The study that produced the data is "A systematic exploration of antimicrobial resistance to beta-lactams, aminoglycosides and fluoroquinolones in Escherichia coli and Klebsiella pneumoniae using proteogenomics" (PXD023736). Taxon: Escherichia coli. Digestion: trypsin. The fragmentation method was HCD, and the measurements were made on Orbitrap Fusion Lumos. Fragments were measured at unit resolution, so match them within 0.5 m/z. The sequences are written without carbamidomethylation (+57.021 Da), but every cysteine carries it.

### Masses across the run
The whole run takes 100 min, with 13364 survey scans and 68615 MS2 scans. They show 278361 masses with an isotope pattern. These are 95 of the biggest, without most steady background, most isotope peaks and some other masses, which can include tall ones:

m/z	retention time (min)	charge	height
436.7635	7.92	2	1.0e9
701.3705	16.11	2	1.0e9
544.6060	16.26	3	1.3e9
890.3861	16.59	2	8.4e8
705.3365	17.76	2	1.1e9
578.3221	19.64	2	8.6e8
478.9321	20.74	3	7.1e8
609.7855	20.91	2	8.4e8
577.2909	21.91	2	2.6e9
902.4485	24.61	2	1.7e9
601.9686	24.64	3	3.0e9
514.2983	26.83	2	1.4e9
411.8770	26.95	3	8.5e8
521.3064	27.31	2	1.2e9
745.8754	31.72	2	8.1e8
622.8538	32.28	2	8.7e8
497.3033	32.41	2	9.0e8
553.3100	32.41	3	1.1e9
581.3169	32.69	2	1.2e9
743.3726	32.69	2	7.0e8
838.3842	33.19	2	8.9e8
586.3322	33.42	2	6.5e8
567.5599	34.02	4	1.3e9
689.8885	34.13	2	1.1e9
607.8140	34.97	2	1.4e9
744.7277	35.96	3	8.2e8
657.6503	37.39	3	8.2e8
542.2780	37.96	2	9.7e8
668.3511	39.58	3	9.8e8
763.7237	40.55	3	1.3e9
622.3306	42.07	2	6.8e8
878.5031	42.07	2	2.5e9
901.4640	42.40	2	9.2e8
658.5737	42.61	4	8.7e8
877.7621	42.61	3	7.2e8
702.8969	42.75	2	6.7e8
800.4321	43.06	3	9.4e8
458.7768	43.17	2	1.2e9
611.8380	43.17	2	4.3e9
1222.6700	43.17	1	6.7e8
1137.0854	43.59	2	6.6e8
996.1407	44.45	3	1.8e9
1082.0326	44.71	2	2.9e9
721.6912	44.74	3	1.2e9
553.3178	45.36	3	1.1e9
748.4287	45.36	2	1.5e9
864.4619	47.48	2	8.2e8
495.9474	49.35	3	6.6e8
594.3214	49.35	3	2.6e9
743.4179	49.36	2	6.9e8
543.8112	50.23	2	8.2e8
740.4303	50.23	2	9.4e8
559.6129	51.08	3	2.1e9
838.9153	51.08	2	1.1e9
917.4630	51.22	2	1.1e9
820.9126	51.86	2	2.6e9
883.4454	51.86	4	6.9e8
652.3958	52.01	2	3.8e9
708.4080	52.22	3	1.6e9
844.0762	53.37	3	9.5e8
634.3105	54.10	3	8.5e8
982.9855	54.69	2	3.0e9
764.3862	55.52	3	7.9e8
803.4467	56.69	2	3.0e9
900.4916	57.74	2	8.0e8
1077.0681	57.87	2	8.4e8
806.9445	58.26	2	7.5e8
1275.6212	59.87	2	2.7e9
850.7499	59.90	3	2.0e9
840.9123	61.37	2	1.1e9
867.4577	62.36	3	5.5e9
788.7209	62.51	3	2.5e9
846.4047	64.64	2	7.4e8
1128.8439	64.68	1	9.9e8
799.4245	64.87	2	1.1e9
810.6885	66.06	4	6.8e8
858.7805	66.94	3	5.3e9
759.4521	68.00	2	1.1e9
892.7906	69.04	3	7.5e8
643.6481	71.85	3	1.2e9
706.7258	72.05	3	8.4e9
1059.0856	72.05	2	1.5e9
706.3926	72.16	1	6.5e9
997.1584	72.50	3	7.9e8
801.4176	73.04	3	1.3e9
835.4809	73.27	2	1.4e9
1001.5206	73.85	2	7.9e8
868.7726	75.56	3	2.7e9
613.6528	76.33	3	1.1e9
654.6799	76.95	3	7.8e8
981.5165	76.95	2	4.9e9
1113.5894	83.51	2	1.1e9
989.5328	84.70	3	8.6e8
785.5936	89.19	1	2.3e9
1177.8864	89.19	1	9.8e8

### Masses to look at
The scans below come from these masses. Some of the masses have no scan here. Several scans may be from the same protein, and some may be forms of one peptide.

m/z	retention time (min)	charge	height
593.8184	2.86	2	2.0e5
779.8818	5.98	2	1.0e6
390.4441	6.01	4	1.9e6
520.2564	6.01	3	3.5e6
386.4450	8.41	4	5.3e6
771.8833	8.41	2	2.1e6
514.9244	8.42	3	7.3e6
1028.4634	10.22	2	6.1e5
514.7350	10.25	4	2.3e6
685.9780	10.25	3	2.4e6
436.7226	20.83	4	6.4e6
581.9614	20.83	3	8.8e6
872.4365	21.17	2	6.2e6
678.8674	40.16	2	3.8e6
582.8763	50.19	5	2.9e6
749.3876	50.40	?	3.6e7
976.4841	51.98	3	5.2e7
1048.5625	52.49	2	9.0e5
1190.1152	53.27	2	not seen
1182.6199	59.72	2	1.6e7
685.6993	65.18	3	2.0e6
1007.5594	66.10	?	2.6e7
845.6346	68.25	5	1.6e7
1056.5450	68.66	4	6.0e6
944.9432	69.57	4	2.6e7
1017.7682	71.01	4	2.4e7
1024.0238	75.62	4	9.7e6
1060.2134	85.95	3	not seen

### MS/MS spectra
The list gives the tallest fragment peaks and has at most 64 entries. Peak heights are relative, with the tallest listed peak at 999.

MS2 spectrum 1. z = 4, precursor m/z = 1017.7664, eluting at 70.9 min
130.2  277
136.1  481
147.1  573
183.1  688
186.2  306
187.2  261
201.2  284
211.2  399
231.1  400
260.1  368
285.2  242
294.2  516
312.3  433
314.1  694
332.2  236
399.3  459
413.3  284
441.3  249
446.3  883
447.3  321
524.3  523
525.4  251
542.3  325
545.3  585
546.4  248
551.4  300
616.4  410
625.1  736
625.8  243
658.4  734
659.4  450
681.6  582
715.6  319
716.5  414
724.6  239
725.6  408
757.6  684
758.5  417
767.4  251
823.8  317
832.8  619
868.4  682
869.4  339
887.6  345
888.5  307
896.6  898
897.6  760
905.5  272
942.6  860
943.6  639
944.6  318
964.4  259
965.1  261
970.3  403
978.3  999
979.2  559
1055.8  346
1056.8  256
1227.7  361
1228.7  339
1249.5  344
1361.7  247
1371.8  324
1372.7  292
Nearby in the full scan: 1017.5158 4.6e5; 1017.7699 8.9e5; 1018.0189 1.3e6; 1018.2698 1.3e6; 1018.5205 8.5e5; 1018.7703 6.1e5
Assigned peaks:
147.1: y1 +K
260.1: y2 +I
446.3: y4 +DA
545.3: y5 +V
658.4: y6 +L
757.6: y7 +V
942.6: y9 +GQ
1227.7: y12 +GDL
1371.8: y14 +GS
201.2: b2 +IS
905.5: b8
625.1: b11^2 +LTE
1361.7: b12 +L
681.6: b12^2
868.4: b16^2
1249.5: b23^2
130.2: y1-NH3
183.1: b2-H2O
441.3: b4-H2O
136.1: imm Y
447.3: y4+i
546.4: y5+i
758.5: y7+i
943.6: y9+i
1228.7: y12+i
1372.7: y14+i
Possible identities:
  ISEETHHALTELSTN[Deamidated]AGYPITETLSGSGDLGQVLVDAIK (prob. 0.60)
  ISEETHHALTELSTNAGYPITETLSGSGDLGQVLVDAIK selected as M+1 (prob. 0.30)
Source protein: Universal stress protein A (uspA, P0AED2)

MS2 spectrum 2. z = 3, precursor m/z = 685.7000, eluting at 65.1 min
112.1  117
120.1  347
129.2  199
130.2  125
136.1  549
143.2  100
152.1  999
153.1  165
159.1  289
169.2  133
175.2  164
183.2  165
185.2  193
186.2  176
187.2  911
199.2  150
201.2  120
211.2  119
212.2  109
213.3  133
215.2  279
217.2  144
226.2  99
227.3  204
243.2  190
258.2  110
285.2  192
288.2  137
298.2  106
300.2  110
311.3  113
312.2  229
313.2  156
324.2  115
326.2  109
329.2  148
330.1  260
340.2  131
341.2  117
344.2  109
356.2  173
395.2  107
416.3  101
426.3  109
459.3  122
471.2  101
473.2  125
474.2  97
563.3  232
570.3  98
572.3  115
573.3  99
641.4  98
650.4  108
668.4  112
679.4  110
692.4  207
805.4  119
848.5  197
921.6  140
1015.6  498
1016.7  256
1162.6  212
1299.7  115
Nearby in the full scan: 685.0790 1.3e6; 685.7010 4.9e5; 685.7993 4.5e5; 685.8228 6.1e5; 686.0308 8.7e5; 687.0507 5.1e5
Assigned peaks:
175.2: y1 +R
329.2: y3 +PG
416.3: y4 +S
563.3: y5 +F
692.4: y6 +E
805.4: y7 +I
1015.6: y9 +PL
1162.6: y10 +F
1299.7: y11 +H
650.4: y11^2
215.2: b2 +TL
570.3: b6
311.3: y3-H2O
312.2: y3-NH3
187.2: a2
120.1: imm F
159.1: imm W
1016.7: y9+i
Possible identities:
  TLGQVAWHFPLIEFSPGR (prob. 0.99)
Source protein: Uroporphyrinogen-III synthase (hemD, A0A9Q6ZRD6)

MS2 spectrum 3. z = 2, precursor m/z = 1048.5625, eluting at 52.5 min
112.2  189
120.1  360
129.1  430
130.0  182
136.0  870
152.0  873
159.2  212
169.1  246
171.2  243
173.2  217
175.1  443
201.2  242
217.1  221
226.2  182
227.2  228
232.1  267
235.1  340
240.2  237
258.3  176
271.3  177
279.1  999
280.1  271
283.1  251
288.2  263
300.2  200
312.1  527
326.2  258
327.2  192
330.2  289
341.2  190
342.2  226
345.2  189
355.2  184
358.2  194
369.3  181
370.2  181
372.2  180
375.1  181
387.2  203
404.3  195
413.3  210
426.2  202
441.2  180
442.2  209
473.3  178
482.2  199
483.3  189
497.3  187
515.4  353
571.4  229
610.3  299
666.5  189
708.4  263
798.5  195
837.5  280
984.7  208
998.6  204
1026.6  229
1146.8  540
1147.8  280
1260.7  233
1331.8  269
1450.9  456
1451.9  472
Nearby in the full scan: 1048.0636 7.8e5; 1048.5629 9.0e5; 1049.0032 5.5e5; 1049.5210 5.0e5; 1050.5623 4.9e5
Assigned peaks:
175.1: y1 +R
232.1: y2 +G
473.3: y4 +LQ
610.3: y5 +H
837.5: y7 +NI
1146.8: y10 +PLV
1260.7: y11 +N
1331.8: y12 +A
235.1: b2 +M[Oxidation]S
342.2: y3-H2O
217.1: b2-H2O
387.2: b4-H2O
666.5: b6 or y12^2
1147.8: y10+i
Possible identities:
  M[Oxidation]SGINFVANPLVNIHLQGR (prob. 0.98)
Source protein: Cytosine deaminase (codA, P25524)

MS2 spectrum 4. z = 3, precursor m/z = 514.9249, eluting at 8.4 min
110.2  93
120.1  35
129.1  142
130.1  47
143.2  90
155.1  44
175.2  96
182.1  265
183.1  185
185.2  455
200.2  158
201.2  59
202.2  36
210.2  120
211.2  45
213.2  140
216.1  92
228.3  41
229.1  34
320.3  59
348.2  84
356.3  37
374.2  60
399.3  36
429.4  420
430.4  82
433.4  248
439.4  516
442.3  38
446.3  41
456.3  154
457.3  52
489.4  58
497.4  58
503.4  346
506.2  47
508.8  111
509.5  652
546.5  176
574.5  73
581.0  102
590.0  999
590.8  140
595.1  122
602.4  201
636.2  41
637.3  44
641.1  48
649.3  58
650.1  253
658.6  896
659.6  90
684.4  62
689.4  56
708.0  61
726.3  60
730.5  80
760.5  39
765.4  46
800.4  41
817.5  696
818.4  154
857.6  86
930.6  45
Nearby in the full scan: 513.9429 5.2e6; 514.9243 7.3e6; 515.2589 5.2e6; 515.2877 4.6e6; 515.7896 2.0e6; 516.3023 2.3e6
Assigned peaks:
175.2: y1 +R
456.3: y4 +PSP
489.4: y8^2
546.5: y9^2 +N
590.0: y10^2 +S
658.6: y11^2 +H
439.4: y11^3
708.0: y12^2 +V
228.3: b2 +QV
800.4: b7
581.0: y10-H2O^2
210.2: b2-H2O
348.2: b3-NH3
200.2: a2
110.2: imm H
120.1: imm F
457.3: y4+i
Possible identities:
  QVHSNSFMRPSPR (prob. 0.99)
Source protein: Cell shape-determining protein MreB (mreB, P0A9X4)

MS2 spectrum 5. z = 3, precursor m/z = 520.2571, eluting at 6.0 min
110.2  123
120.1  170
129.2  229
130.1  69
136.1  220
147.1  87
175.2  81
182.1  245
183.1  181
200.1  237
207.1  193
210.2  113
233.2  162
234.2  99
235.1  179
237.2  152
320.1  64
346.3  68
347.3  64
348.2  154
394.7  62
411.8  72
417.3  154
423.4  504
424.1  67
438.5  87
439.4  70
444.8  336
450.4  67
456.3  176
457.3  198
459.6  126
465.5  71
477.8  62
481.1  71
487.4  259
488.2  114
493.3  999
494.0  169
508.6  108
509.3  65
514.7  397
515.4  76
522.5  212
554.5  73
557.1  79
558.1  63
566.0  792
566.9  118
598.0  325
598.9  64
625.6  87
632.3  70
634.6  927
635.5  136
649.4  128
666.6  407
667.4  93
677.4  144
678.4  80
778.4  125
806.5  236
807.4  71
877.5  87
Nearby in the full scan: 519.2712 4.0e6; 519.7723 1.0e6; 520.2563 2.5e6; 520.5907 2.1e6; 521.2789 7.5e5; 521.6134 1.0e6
Compared with scan 4, the neutral mass is about 16.00 Da heavier. Recurring here: that scan's y1 and y4. Shifted by that mass, divided by the ion's charge: that scan's y9^2 to 554.5, y10^2 to 598.0, y11^2 to 666.6, y11^3 to 444.8.
Assigned peaks:
175.2: y1 +R
456.3: y4 +PSP
554.5: y9^2
598.0: y10^2 +S
666.6: y11^2 +H
444.8: y11^3
477.8: y12^3 +V
210.2: b2-H2O
348.2: b3-NH3
200.1: a2
514.7: parent-H2O^3
110.2: imm H
120.1: imm F
Possible identities:
  QVHSNSFM[Oxidation]RPSPR (prob. 0.99)
Source protein: Cell shape-determining protein MreB (mreB, P0A9X4)

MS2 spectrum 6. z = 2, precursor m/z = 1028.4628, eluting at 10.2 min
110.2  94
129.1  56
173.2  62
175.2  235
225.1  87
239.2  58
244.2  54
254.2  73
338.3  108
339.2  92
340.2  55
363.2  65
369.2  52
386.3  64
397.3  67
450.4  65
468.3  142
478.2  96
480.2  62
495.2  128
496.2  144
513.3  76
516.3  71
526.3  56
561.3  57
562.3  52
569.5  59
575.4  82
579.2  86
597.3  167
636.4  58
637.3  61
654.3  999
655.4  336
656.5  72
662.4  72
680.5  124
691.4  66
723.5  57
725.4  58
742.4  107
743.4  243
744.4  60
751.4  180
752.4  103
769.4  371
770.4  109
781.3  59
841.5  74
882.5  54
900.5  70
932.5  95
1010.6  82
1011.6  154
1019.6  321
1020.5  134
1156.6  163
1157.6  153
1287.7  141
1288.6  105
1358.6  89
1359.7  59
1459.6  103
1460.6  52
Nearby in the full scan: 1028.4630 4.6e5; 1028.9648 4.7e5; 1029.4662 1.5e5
Assigned peaks:
175.2: y1 +R
363.2: y3 +TS
526.3: y4 +Y
654.3: y6 +GA
769.4: y7 +N[Deamidated]
932.5: y8 +Y
1156.6: y10 +HS
1358.6: y12 +AM
496.2: b5
900.5: b9
636.4: y6-H2O
637.3: y6-NH3
254.2: b3-H2O
478.2: b5-H2O
751.4: b8-H2O
882.5: b9-H2O
173.2: a2
468.3: a5
569.5: a6
579.2: b6-H2O or y5-H2O
597.3: y5 or b6
1287.7: y11 or b12
1459.6: y13 or b14
1019.6: parent-H2O^2
110.2: imm H
655.4: y6+i
752.4: b8-H2O+i
770.4: y7+i
1359.7: y12+i
Possible identities:
  VTASHTTAMHSYN[Deamidated]GAYTSR (prob. 0.98)
Source protein: Cytosine deaminase (codA, P25524)

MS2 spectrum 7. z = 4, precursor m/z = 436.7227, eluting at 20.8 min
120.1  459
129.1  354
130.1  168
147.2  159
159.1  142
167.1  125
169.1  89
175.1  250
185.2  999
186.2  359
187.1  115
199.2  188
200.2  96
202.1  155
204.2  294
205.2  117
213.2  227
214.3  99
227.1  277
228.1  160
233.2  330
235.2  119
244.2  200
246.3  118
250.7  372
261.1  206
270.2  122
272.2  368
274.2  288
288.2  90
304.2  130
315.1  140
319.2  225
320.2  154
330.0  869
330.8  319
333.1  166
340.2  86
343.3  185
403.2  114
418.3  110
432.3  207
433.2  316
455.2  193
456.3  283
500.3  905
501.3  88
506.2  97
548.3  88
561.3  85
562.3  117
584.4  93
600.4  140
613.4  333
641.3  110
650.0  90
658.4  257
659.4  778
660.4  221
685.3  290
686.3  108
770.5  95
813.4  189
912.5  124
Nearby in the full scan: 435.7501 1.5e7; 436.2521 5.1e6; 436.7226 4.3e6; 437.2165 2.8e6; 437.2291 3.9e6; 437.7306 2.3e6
Assigned peaks:
175.1: y1 +R
304.2: y2 +E
433.2: y3 +E
548.3: y4 +D
685.3: y5 +H
343.3: y5^2
813.4: y6 +K
912.5: y7 +V
506.2: y8^2 +V
600.4: y10^2 +TS
650.0: y11^2 +V
333.1: b3 +MSN
315.1: b3-H2O
686.3: y5+i
Possible identities:
  MSNLVTSVVKHDEER (prob. 0.99)
Source protein: Ribosome-binding factor A (rbfA, P0A7G4)

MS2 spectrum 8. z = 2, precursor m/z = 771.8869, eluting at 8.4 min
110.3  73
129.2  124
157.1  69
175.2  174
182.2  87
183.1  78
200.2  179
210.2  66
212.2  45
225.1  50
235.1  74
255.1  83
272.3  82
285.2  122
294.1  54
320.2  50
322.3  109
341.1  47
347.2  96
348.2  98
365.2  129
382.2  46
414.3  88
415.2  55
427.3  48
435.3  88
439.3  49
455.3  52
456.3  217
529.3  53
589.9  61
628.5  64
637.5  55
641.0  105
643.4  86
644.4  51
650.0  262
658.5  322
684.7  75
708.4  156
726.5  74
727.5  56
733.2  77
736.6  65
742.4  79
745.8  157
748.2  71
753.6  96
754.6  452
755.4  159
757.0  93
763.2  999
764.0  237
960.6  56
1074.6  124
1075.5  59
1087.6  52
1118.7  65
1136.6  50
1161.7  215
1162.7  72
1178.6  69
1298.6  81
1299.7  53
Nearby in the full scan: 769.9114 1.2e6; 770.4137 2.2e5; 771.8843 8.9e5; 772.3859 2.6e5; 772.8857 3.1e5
The same neutral mass as scan 4, in a different charge state and at about the same time. Shared peaks include that scan's y1, y4, y10^2 and y11^2.
Assigned peaks:
175.2: y1 +R
272.3: y2 +P
456.3: y4 +PS
1178.6: y10
589.9: y10^2
658.5: y11^2 +H
365.2: b3 +QVH
1087.6: b9
157.1: y1-H2O
255.1: y2-NH3
341.1: y3-H2O
439.3: y4-NH3
726.5: y6-NH3
960.6: y8-NH3
1074.6: y9-NH3
1161.7: y10-NH3
1298.6: y11-NH3
210.2: b2-H2O
347.2: b3-H2O
348.2: b3-NH3
435.3: b4-NH3
200.2: a2
763.2: parent-H2O^2
110.3: imm H
1075.5: y9-NH3+i
1162.7: y10-NH3+i
1299.7: y11-NH3+i
Possible identities:
  QVHSNSFMRPSPR (prob. 0.90)
Source protein: Cell shape-determining protein MreB (mreB, P0A9X4)

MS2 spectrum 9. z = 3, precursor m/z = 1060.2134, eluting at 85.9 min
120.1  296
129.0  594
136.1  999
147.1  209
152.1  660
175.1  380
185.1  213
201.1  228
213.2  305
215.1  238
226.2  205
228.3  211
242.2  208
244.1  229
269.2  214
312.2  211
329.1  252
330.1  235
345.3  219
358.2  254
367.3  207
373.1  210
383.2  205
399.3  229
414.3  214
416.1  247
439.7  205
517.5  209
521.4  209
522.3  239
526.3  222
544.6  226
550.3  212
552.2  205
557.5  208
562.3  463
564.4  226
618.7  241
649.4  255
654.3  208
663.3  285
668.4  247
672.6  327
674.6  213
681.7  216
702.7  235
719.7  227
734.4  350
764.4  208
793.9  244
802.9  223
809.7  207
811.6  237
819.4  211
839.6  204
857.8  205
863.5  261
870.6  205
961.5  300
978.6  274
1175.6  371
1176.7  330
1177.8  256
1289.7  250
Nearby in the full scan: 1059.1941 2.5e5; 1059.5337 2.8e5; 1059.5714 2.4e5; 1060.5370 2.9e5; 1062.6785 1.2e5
Assigned peaks:
175.1: y1 +R
152.1: y2^2 +K
562.3: y4 +MQ
734.4: y6 +GD
961.5: y8 +NL
1175.6: y10 +DV
550.3: b5
649.4: b6 +V
764.4: b7 +D
863.5: b8 +V
522.3: a5
136.1: imm Y
1176.7: y10+i
Possible identities:
  VSLIHVDVNYSDLYTGLIDVNLGDMQKR selected as M+1 (prob. 0.50)
  VSLIHVDVN[Deamidated]YSDLYTGLIDVNLGDMQKR (prob. 0.40)
Source protein: Universal stress protein A (uspA, P0AED2)

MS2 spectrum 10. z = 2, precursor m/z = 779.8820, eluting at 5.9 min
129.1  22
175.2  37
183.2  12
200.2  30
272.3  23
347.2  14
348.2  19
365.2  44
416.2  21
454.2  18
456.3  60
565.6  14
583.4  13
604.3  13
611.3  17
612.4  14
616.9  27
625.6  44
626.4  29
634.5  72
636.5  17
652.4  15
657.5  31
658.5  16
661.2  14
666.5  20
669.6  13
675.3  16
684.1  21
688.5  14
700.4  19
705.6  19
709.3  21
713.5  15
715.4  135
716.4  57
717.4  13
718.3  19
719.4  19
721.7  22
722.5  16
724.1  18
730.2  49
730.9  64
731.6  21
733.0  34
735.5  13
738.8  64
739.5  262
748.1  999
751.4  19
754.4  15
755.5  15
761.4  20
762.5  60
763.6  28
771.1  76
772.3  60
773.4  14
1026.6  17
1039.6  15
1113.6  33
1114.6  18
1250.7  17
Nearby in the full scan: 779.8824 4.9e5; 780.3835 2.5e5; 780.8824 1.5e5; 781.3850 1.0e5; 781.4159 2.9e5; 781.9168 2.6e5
Relative to scan 8, this peptide measures about 15.99 Da heavier. The peaks in common include that scan's b3, y1, y2 and y4.
Assigned peaks:
175.2: y1 +R
272.3: y2 +P
456.3: y4 +PS
715.4: y12^2
365.2: b3 +QVH
657.5: y11-H2O^2
200.2: a2
771.1: parent-H2O^2
Possible identities:
  QVHSNSFM[Oxidation]RPSPR (prob. 0.90)
Source protein: Cell shape-determining protein MreB (mreB, P0A9X4)

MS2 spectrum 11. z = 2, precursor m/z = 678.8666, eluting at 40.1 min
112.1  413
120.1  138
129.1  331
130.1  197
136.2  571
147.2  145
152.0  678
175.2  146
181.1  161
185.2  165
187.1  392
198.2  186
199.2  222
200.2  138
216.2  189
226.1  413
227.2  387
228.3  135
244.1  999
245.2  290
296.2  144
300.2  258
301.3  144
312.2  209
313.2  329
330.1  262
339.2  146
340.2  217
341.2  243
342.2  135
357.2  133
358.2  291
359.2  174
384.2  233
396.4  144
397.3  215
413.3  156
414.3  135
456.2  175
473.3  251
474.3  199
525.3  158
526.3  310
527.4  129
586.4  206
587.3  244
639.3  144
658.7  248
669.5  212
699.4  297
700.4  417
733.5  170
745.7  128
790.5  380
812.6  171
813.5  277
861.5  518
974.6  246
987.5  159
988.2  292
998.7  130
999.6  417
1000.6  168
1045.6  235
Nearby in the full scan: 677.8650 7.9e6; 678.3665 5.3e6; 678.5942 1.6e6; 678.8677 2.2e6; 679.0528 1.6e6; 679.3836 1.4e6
Assigned peaks:
175.2: y1 +R
473.3: y4 +INA
586.4: y5 +I
999.6: y9
244.1: b2 +[Acetyl]-SN
358.2: b3 +N
226.1: b2-H2O
340.2: b3-H2O
341.2: b3-NH3
525.3: b5-NH3
216.2: a2
330.1: a3
1000.6: y9+i
Possible identities:
  [Acetyl]-SNNALQTIINAR (prob. 0.99)
Source protein: Cytosine deaminase (codA, P25524)

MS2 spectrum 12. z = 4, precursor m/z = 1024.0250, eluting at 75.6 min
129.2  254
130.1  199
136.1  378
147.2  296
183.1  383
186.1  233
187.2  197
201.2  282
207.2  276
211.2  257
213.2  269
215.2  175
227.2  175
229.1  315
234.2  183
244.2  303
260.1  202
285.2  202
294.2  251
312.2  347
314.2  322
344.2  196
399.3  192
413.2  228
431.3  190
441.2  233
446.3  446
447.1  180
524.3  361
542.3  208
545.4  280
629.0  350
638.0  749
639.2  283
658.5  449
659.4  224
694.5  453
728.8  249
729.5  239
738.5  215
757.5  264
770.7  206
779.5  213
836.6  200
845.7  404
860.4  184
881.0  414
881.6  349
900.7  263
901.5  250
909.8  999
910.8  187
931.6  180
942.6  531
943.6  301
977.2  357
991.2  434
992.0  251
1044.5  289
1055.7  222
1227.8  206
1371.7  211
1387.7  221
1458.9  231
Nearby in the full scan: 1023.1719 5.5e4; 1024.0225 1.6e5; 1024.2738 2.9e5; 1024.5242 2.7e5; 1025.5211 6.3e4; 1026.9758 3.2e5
Assigned peaks: nothing assigned
Possible identities: no confident match

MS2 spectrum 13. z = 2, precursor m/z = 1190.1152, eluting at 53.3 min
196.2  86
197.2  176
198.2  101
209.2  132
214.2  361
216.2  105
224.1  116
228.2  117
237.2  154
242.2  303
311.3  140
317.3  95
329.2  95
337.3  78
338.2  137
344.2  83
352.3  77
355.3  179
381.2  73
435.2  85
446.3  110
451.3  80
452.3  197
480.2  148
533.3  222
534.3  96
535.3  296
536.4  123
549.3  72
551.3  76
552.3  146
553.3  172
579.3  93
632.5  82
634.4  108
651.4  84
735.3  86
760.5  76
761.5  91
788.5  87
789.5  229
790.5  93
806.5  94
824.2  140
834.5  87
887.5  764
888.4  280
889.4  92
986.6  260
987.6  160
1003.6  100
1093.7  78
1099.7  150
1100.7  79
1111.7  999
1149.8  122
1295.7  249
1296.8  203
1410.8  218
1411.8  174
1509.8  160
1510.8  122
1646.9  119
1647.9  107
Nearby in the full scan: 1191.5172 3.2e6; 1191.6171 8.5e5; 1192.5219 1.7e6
Assigned peaks:
887.5: y7
986.6: y8 +V
1099.7: y9 +I
242.2: b2 +QL
355.3: b3 +I
806.5: b7
224.1: b2-H2O
337.3: b3-H2O
338.2: b3-NH3
451.3: b4-H2O
452.3: b4-NH3
552.3: b5-H2O
553.3: b5-NH3
651.4: b6-H2O
788.5: b7-H2O
789.5: b7-NH3
1003.6: b9-NH3
214.2: a2
888.4: y7+i
987.6: y8+i
1100.7: y9+i
Possible identities:
  QLINTVHVDM[Oxidation]LIVPLRDEEE (prob. 0.90)
Source protein: Universal stress protein A (uspA, P0AED2)

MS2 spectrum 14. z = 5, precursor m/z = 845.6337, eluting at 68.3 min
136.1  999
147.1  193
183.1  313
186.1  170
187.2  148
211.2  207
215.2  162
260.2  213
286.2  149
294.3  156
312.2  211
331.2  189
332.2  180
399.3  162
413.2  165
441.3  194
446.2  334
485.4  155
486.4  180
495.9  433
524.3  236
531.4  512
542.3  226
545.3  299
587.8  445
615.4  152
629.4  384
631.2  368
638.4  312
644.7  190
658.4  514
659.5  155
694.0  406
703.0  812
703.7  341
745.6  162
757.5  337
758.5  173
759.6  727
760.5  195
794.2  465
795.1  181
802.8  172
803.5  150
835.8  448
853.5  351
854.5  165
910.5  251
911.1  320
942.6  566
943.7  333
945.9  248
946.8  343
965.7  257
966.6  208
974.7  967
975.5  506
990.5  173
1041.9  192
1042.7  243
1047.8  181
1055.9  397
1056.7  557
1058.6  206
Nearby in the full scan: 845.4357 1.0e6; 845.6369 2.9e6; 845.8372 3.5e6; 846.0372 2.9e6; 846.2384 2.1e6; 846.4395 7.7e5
Assigned peaks:
147.1: y1 +K
260.2: y2 +I
331.2: y3 +A
446.2: y4 +D
545.3: y5 +V
658.4: y6 +L
757.5: y7 +V
942.6: y9 +GQ
486.4: b4
615.4: b5 +E
990.5: b8 +THH
495.9: b8^2
531.4: b9^2 +A
587.8: b10^2 +L
638.4: b11^2 +T
703.0: b12^2 +E
759.6: b13^2 +L
910.5: b16^2 +STN
974.7: b18^2 +AG
853.5: b7 or b15^2
136.1: imm Y
659.5: y6+i
758.5: y7+i
943.7: y9+i
Possible identities:
  RISEETHHALTELSTNAGYPITETLSGSGDLGQVLVDAIK selected as M+1 (prob. 0.45)
  RISEETHHALTELSTNAGYPITETLSGSGDLGQ[Deamidated]VLVDAIK (prob. 0.30)
  RISEETHHALTELSTN[Deamidated]AGYPITETLSGSGDLGQVLVDAIK (prob. 0.05)
Source protein: Universal stress protein A (uspA, P0AED2)

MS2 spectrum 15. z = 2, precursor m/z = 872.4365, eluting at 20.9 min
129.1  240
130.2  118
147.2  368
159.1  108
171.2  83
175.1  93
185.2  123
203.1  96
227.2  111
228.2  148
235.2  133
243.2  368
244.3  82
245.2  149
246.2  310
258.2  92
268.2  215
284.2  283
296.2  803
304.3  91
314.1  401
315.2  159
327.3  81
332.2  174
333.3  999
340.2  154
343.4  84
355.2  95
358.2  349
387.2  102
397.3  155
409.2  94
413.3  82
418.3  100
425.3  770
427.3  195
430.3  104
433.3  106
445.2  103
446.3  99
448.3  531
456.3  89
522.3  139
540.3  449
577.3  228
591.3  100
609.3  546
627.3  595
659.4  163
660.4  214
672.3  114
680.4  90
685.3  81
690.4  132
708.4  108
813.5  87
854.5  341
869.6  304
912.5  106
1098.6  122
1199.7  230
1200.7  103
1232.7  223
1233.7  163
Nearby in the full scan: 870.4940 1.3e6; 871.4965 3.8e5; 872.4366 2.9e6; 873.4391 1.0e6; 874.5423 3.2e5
The same neutral mass as scan 7, in a different charge state and at about the same time. Shared peaks include scan 7's b3, y1, y2, y3, y5, y6 and y7.
Assigned peaks:
175.1: y1 +R
304.3: y2 +E
433.3: y3 +E
685.3: y5 +HD
813.5: y6 +K
912.5: y7 +V
1098.6: y9 +SV
1199.7: y10 +T
333.3: b3 +MSN
418.3: a4
1200.7: y10+i
Possible identities:
  MSNLVTSVVKHDEER (prob. 0.99)
Source protein: Ribosome-binding factor A (rbfA, P0A7G4)

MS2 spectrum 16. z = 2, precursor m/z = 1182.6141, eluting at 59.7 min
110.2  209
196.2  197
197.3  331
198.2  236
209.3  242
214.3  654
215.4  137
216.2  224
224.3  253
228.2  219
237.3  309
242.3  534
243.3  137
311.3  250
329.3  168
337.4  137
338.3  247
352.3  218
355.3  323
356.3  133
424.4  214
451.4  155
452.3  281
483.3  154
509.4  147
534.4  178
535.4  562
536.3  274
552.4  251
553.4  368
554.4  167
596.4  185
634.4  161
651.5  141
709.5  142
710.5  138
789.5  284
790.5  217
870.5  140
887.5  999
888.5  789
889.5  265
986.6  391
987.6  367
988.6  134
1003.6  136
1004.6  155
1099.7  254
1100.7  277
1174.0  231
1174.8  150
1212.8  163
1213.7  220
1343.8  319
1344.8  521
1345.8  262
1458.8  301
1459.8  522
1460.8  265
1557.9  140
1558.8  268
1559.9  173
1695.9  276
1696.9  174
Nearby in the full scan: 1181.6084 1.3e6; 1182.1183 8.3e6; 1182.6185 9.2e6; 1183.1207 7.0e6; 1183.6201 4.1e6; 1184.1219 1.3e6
Assigned peaks:
887.5: y7
986.6: y8 +V
1099.7: y9 +I
1212.8: y10 +L
1343.8: y11 +M
1458.8: y12 +D
1557.9: y13 +V
242.3: b2 +QL
355.3: b3 +I
870.5: y7-NH3
224.3: b2-H2O
337.4: b3-H2O
338.3: b3-NH3
451.4: b4-H2O
452.3: b4-NH3
552.4: b5-H2O
553.4: b5-NH3
651.5: b6-H2O
789.5: b7-NH3
1003.6: b9-NH3
214.3: a2
110.2: imm H
554.4: b5-NH3+i
Possible identities:
  QLINTVHVDMLIVPLRDEEE selected as M+1 (prob. 0.25)
  QLIN[Deamidated]TVHVDMLIVPLRDEEE (prob. 0.05)
Source protein: Universal stress protein A (uspA, P0AED2), if the peptide is right

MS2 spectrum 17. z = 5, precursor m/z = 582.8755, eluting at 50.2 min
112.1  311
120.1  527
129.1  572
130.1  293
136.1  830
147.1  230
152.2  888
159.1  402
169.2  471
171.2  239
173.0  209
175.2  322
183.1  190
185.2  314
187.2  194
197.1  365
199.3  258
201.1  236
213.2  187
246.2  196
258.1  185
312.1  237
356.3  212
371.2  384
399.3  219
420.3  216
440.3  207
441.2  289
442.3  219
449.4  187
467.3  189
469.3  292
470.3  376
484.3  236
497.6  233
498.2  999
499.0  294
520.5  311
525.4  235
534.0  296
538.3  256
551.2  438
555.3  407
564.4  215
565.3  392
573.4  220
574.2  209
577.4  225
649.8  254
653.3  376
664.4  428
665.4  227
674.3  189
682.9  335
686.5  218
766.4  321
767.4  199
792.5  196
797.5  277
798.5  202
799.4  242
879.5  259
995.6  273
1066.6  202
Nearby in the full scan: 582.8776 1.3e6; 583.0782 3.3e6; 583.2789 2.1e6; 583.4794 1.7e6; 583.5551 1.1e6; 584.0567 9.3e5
Assigned peaks:
175.2: y1 +R
246.2: y2 +A
420.3: y4 +SS
551.2: y5 +M
664.4: y6 +L
792.5: y7 +K
879.5: y8 +S
440.3: y8^2
649.8: y16^3
682.9: y17^3 +V
538.3: b4
653.3: b5 +D
766.4: b6 +L
120.1: imm F
136.1: imm Y
159.1: imm W
665.4: y6+i
767.4: b6+i
Possible identities:
  KYDMDLVVCGHHQDFWSKLMSSAR (prob. 0.99)
Source protein: Universal stress protein A (uspA, P0AED2)

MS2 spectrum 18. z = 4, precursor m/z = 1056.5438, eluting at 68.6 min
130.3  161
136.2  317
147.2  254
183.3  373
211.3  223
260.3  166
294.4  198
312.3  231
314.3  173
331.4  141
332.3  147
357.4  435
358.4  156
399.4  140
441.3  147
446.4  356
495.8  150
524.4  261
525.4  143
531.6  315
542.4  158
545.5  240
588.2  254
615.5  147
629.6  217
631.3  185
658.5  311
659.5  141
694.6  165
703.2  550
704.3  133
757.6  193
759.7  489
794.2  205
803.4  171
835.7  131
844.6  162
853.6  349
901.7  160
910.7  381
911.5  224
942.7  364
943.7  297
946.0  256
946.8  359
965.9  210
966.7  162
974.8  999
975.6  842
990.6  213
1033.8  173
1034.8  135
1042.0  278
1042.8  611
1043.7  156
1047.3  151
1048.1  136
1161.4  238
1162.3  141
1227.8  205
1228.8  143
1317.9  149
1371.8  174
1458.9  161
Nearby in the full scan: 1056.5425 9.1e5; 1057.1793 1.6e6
Assigned peaks:
147.2: y1 +K
260.3: y2 +I
331.4: y3 +A
446.4: y4 +D
545.5: y5 +V
658.5: y6 +L
757.6: y7 +V
942.7: y9 +GQ
1227.8: y12 +GDL
1371.8: y14 +GS
1458.9: y15 +S
357.4: b3 +RIS
615.5: b5 +EE
990.6: b8 +THH
495.8: b8^2
531.6: b9^2 +A
588.2: b10^2 +L
703.2: b12^2 +TE
759.7: b13^2 +L
910.7: b16^2 +STN
974.8: b18^2 +AG
1161.4: b21^2 +YPI
314.3: y3-NH3
1317.9: b24-H2O^2
853.6: b7 or b15^2
901.7: y18^2 or b16-H2O^2
136.2: imm Y
659.5: y6+i
1228.8: y12+i
Possible identities:
  RISEETHHALTELSTNAGYPITETLSGSGDLGQVLVDAIK (prob. 0.99)
Source protein: Universal stress protein A (uspA, P0AED2)

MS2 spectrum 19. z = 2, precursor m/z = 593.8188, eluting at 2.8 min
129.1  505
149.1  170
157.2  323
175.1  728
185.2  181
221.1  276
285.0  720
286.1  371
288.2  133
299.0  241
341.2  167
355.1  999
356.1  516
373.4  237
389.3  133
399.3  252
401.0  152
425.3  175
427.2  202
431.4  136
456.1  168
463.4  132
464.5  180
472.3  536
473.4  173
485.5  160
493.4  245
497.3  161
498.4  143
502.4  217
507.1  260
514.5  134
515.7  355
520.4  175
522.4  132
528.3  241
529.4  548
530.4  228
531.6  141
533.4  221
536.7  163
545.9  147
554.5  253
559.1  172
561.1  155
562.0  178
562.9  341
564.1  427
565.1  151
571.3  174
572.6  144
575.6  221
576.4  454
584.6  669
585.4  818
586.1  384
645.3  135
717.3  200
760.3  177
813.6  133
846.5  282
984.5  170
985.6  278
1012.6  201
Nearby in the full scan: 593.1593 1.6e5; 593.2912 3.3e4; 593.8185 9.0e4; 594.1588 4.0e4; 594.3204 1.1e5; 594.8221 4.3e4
Assigned peaks:
175.1: y1 +R
431.4: y5
717.3: y8 +SAQ
846.5: y9 +E
185.2: b2 +AI
341.2: b3 +R
813.6: b8
1012.6: b11 +AGA
285.0: y3-H2O
157.2: a2
984.5: y10-H2O or a11
584.6: parent-H2O^2
Possible identities:
  AIRESAQGAGAR (prob. 0.99)
Source protein: Cell shape-determining protein MreB (mreB, P0A9X4)

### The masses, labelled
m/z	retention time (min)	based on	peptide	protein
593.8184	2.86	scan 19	AIRESAQGAGAR	mreB
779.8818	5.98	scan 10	QVHSNSFM[Oxidation]RPSPR	mreB
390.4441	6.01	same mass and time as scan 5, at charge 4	QVHSNSFM[Oxidation]RPSPR	mreB
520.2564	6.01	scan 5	QVHSNSFM[Oxidation]RPSPR	mreB
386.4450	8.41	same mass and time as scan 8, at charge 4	QVHSNSFMRPSPR	mreB
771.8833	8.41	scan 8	QVHSNSFMRPSPR	mreB
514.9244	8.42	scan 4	QVHSNSFMRPSPR	mreB
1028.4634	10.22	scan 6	VTASHTTAMHSYN[Deamidated]GAYTSR	codA
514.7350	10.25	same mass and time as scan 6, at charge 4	VTASHTTAMHSYN[Deamidated]GAYTSR	codA
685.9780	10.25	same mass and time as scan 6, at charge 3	VTASHTTAMHSYN[Deamidated]GAYTSR	codA
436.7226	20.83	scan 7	MSNLVTSVVKHDEER	rbfA
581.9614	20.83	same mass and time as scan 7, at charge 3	MSNLVTSVVKHDEER	rbfA
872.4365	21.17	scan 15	MSNLVTSVVKHDEER	rbfA
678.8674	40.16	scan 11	[Acetyl]-SNNALQTIINAR	codA
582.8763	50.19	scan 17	KYDMDLVVCGHHQDFWSKLMSSAR	uspA
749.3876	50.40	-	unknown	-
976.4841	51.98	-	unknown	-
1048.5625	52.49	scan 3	M[Oxidation]SGINFVANPLVNIHLQGR	codA
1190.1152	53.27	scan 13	QLINTVHVDM[Oxidation]LIVPLRDEEE	uspA
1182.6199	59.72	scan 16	QLINTVHVDMLIVPLRDEEE selected as M+1 (only a guess)	uspA, if the peptide is right
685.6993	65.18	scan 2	TLGQVAWHFPLIEFSPGR	hemD
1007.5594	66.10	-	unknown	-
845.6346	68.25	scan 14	RISEETHHALTELSTNAGYPITETLSGSGDLGQVLVDAIK selected as M+1 (modification uncertain)	uspA
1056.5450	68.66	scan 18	RISEETHHALTELSTNAGYPITETLSGSGDLGQVLVDAIK	uspA
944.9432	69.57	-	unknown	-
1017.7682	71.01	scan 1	ISEETHHALTELSTN[Deamidated]AGYPITETLSGSGDLGQVLVDAIK (modification uncertain)	uspA
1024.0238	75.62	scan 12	unknown	-
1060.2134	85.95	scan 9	VSLIHVDVNYSDLYTGLIDVNLGDMQKR selected as M+1 (uncertain)	uspA

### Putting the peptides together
- Scans 1, 9, 13, 14, 17 and 18: 5 peptides of Universal stress protein A (uspA, P0AED2). These scans cover residues 34-144 of its 144 residues. Scan 16 may belong here too.
- Scans 3, 6 and 11: 3 peptides of Cytosine deaminase (codA, P25524). These scans cover residues 2-13, 243-261 and 268-286 of its 427 residues.
- Scans 4, 5, 8, 10 and 19: 2 peptides of Cell shape-determining protein MreB (mreB, P0A9X4). These scans cover residues 97-109 and 125-136 of its 347 residues.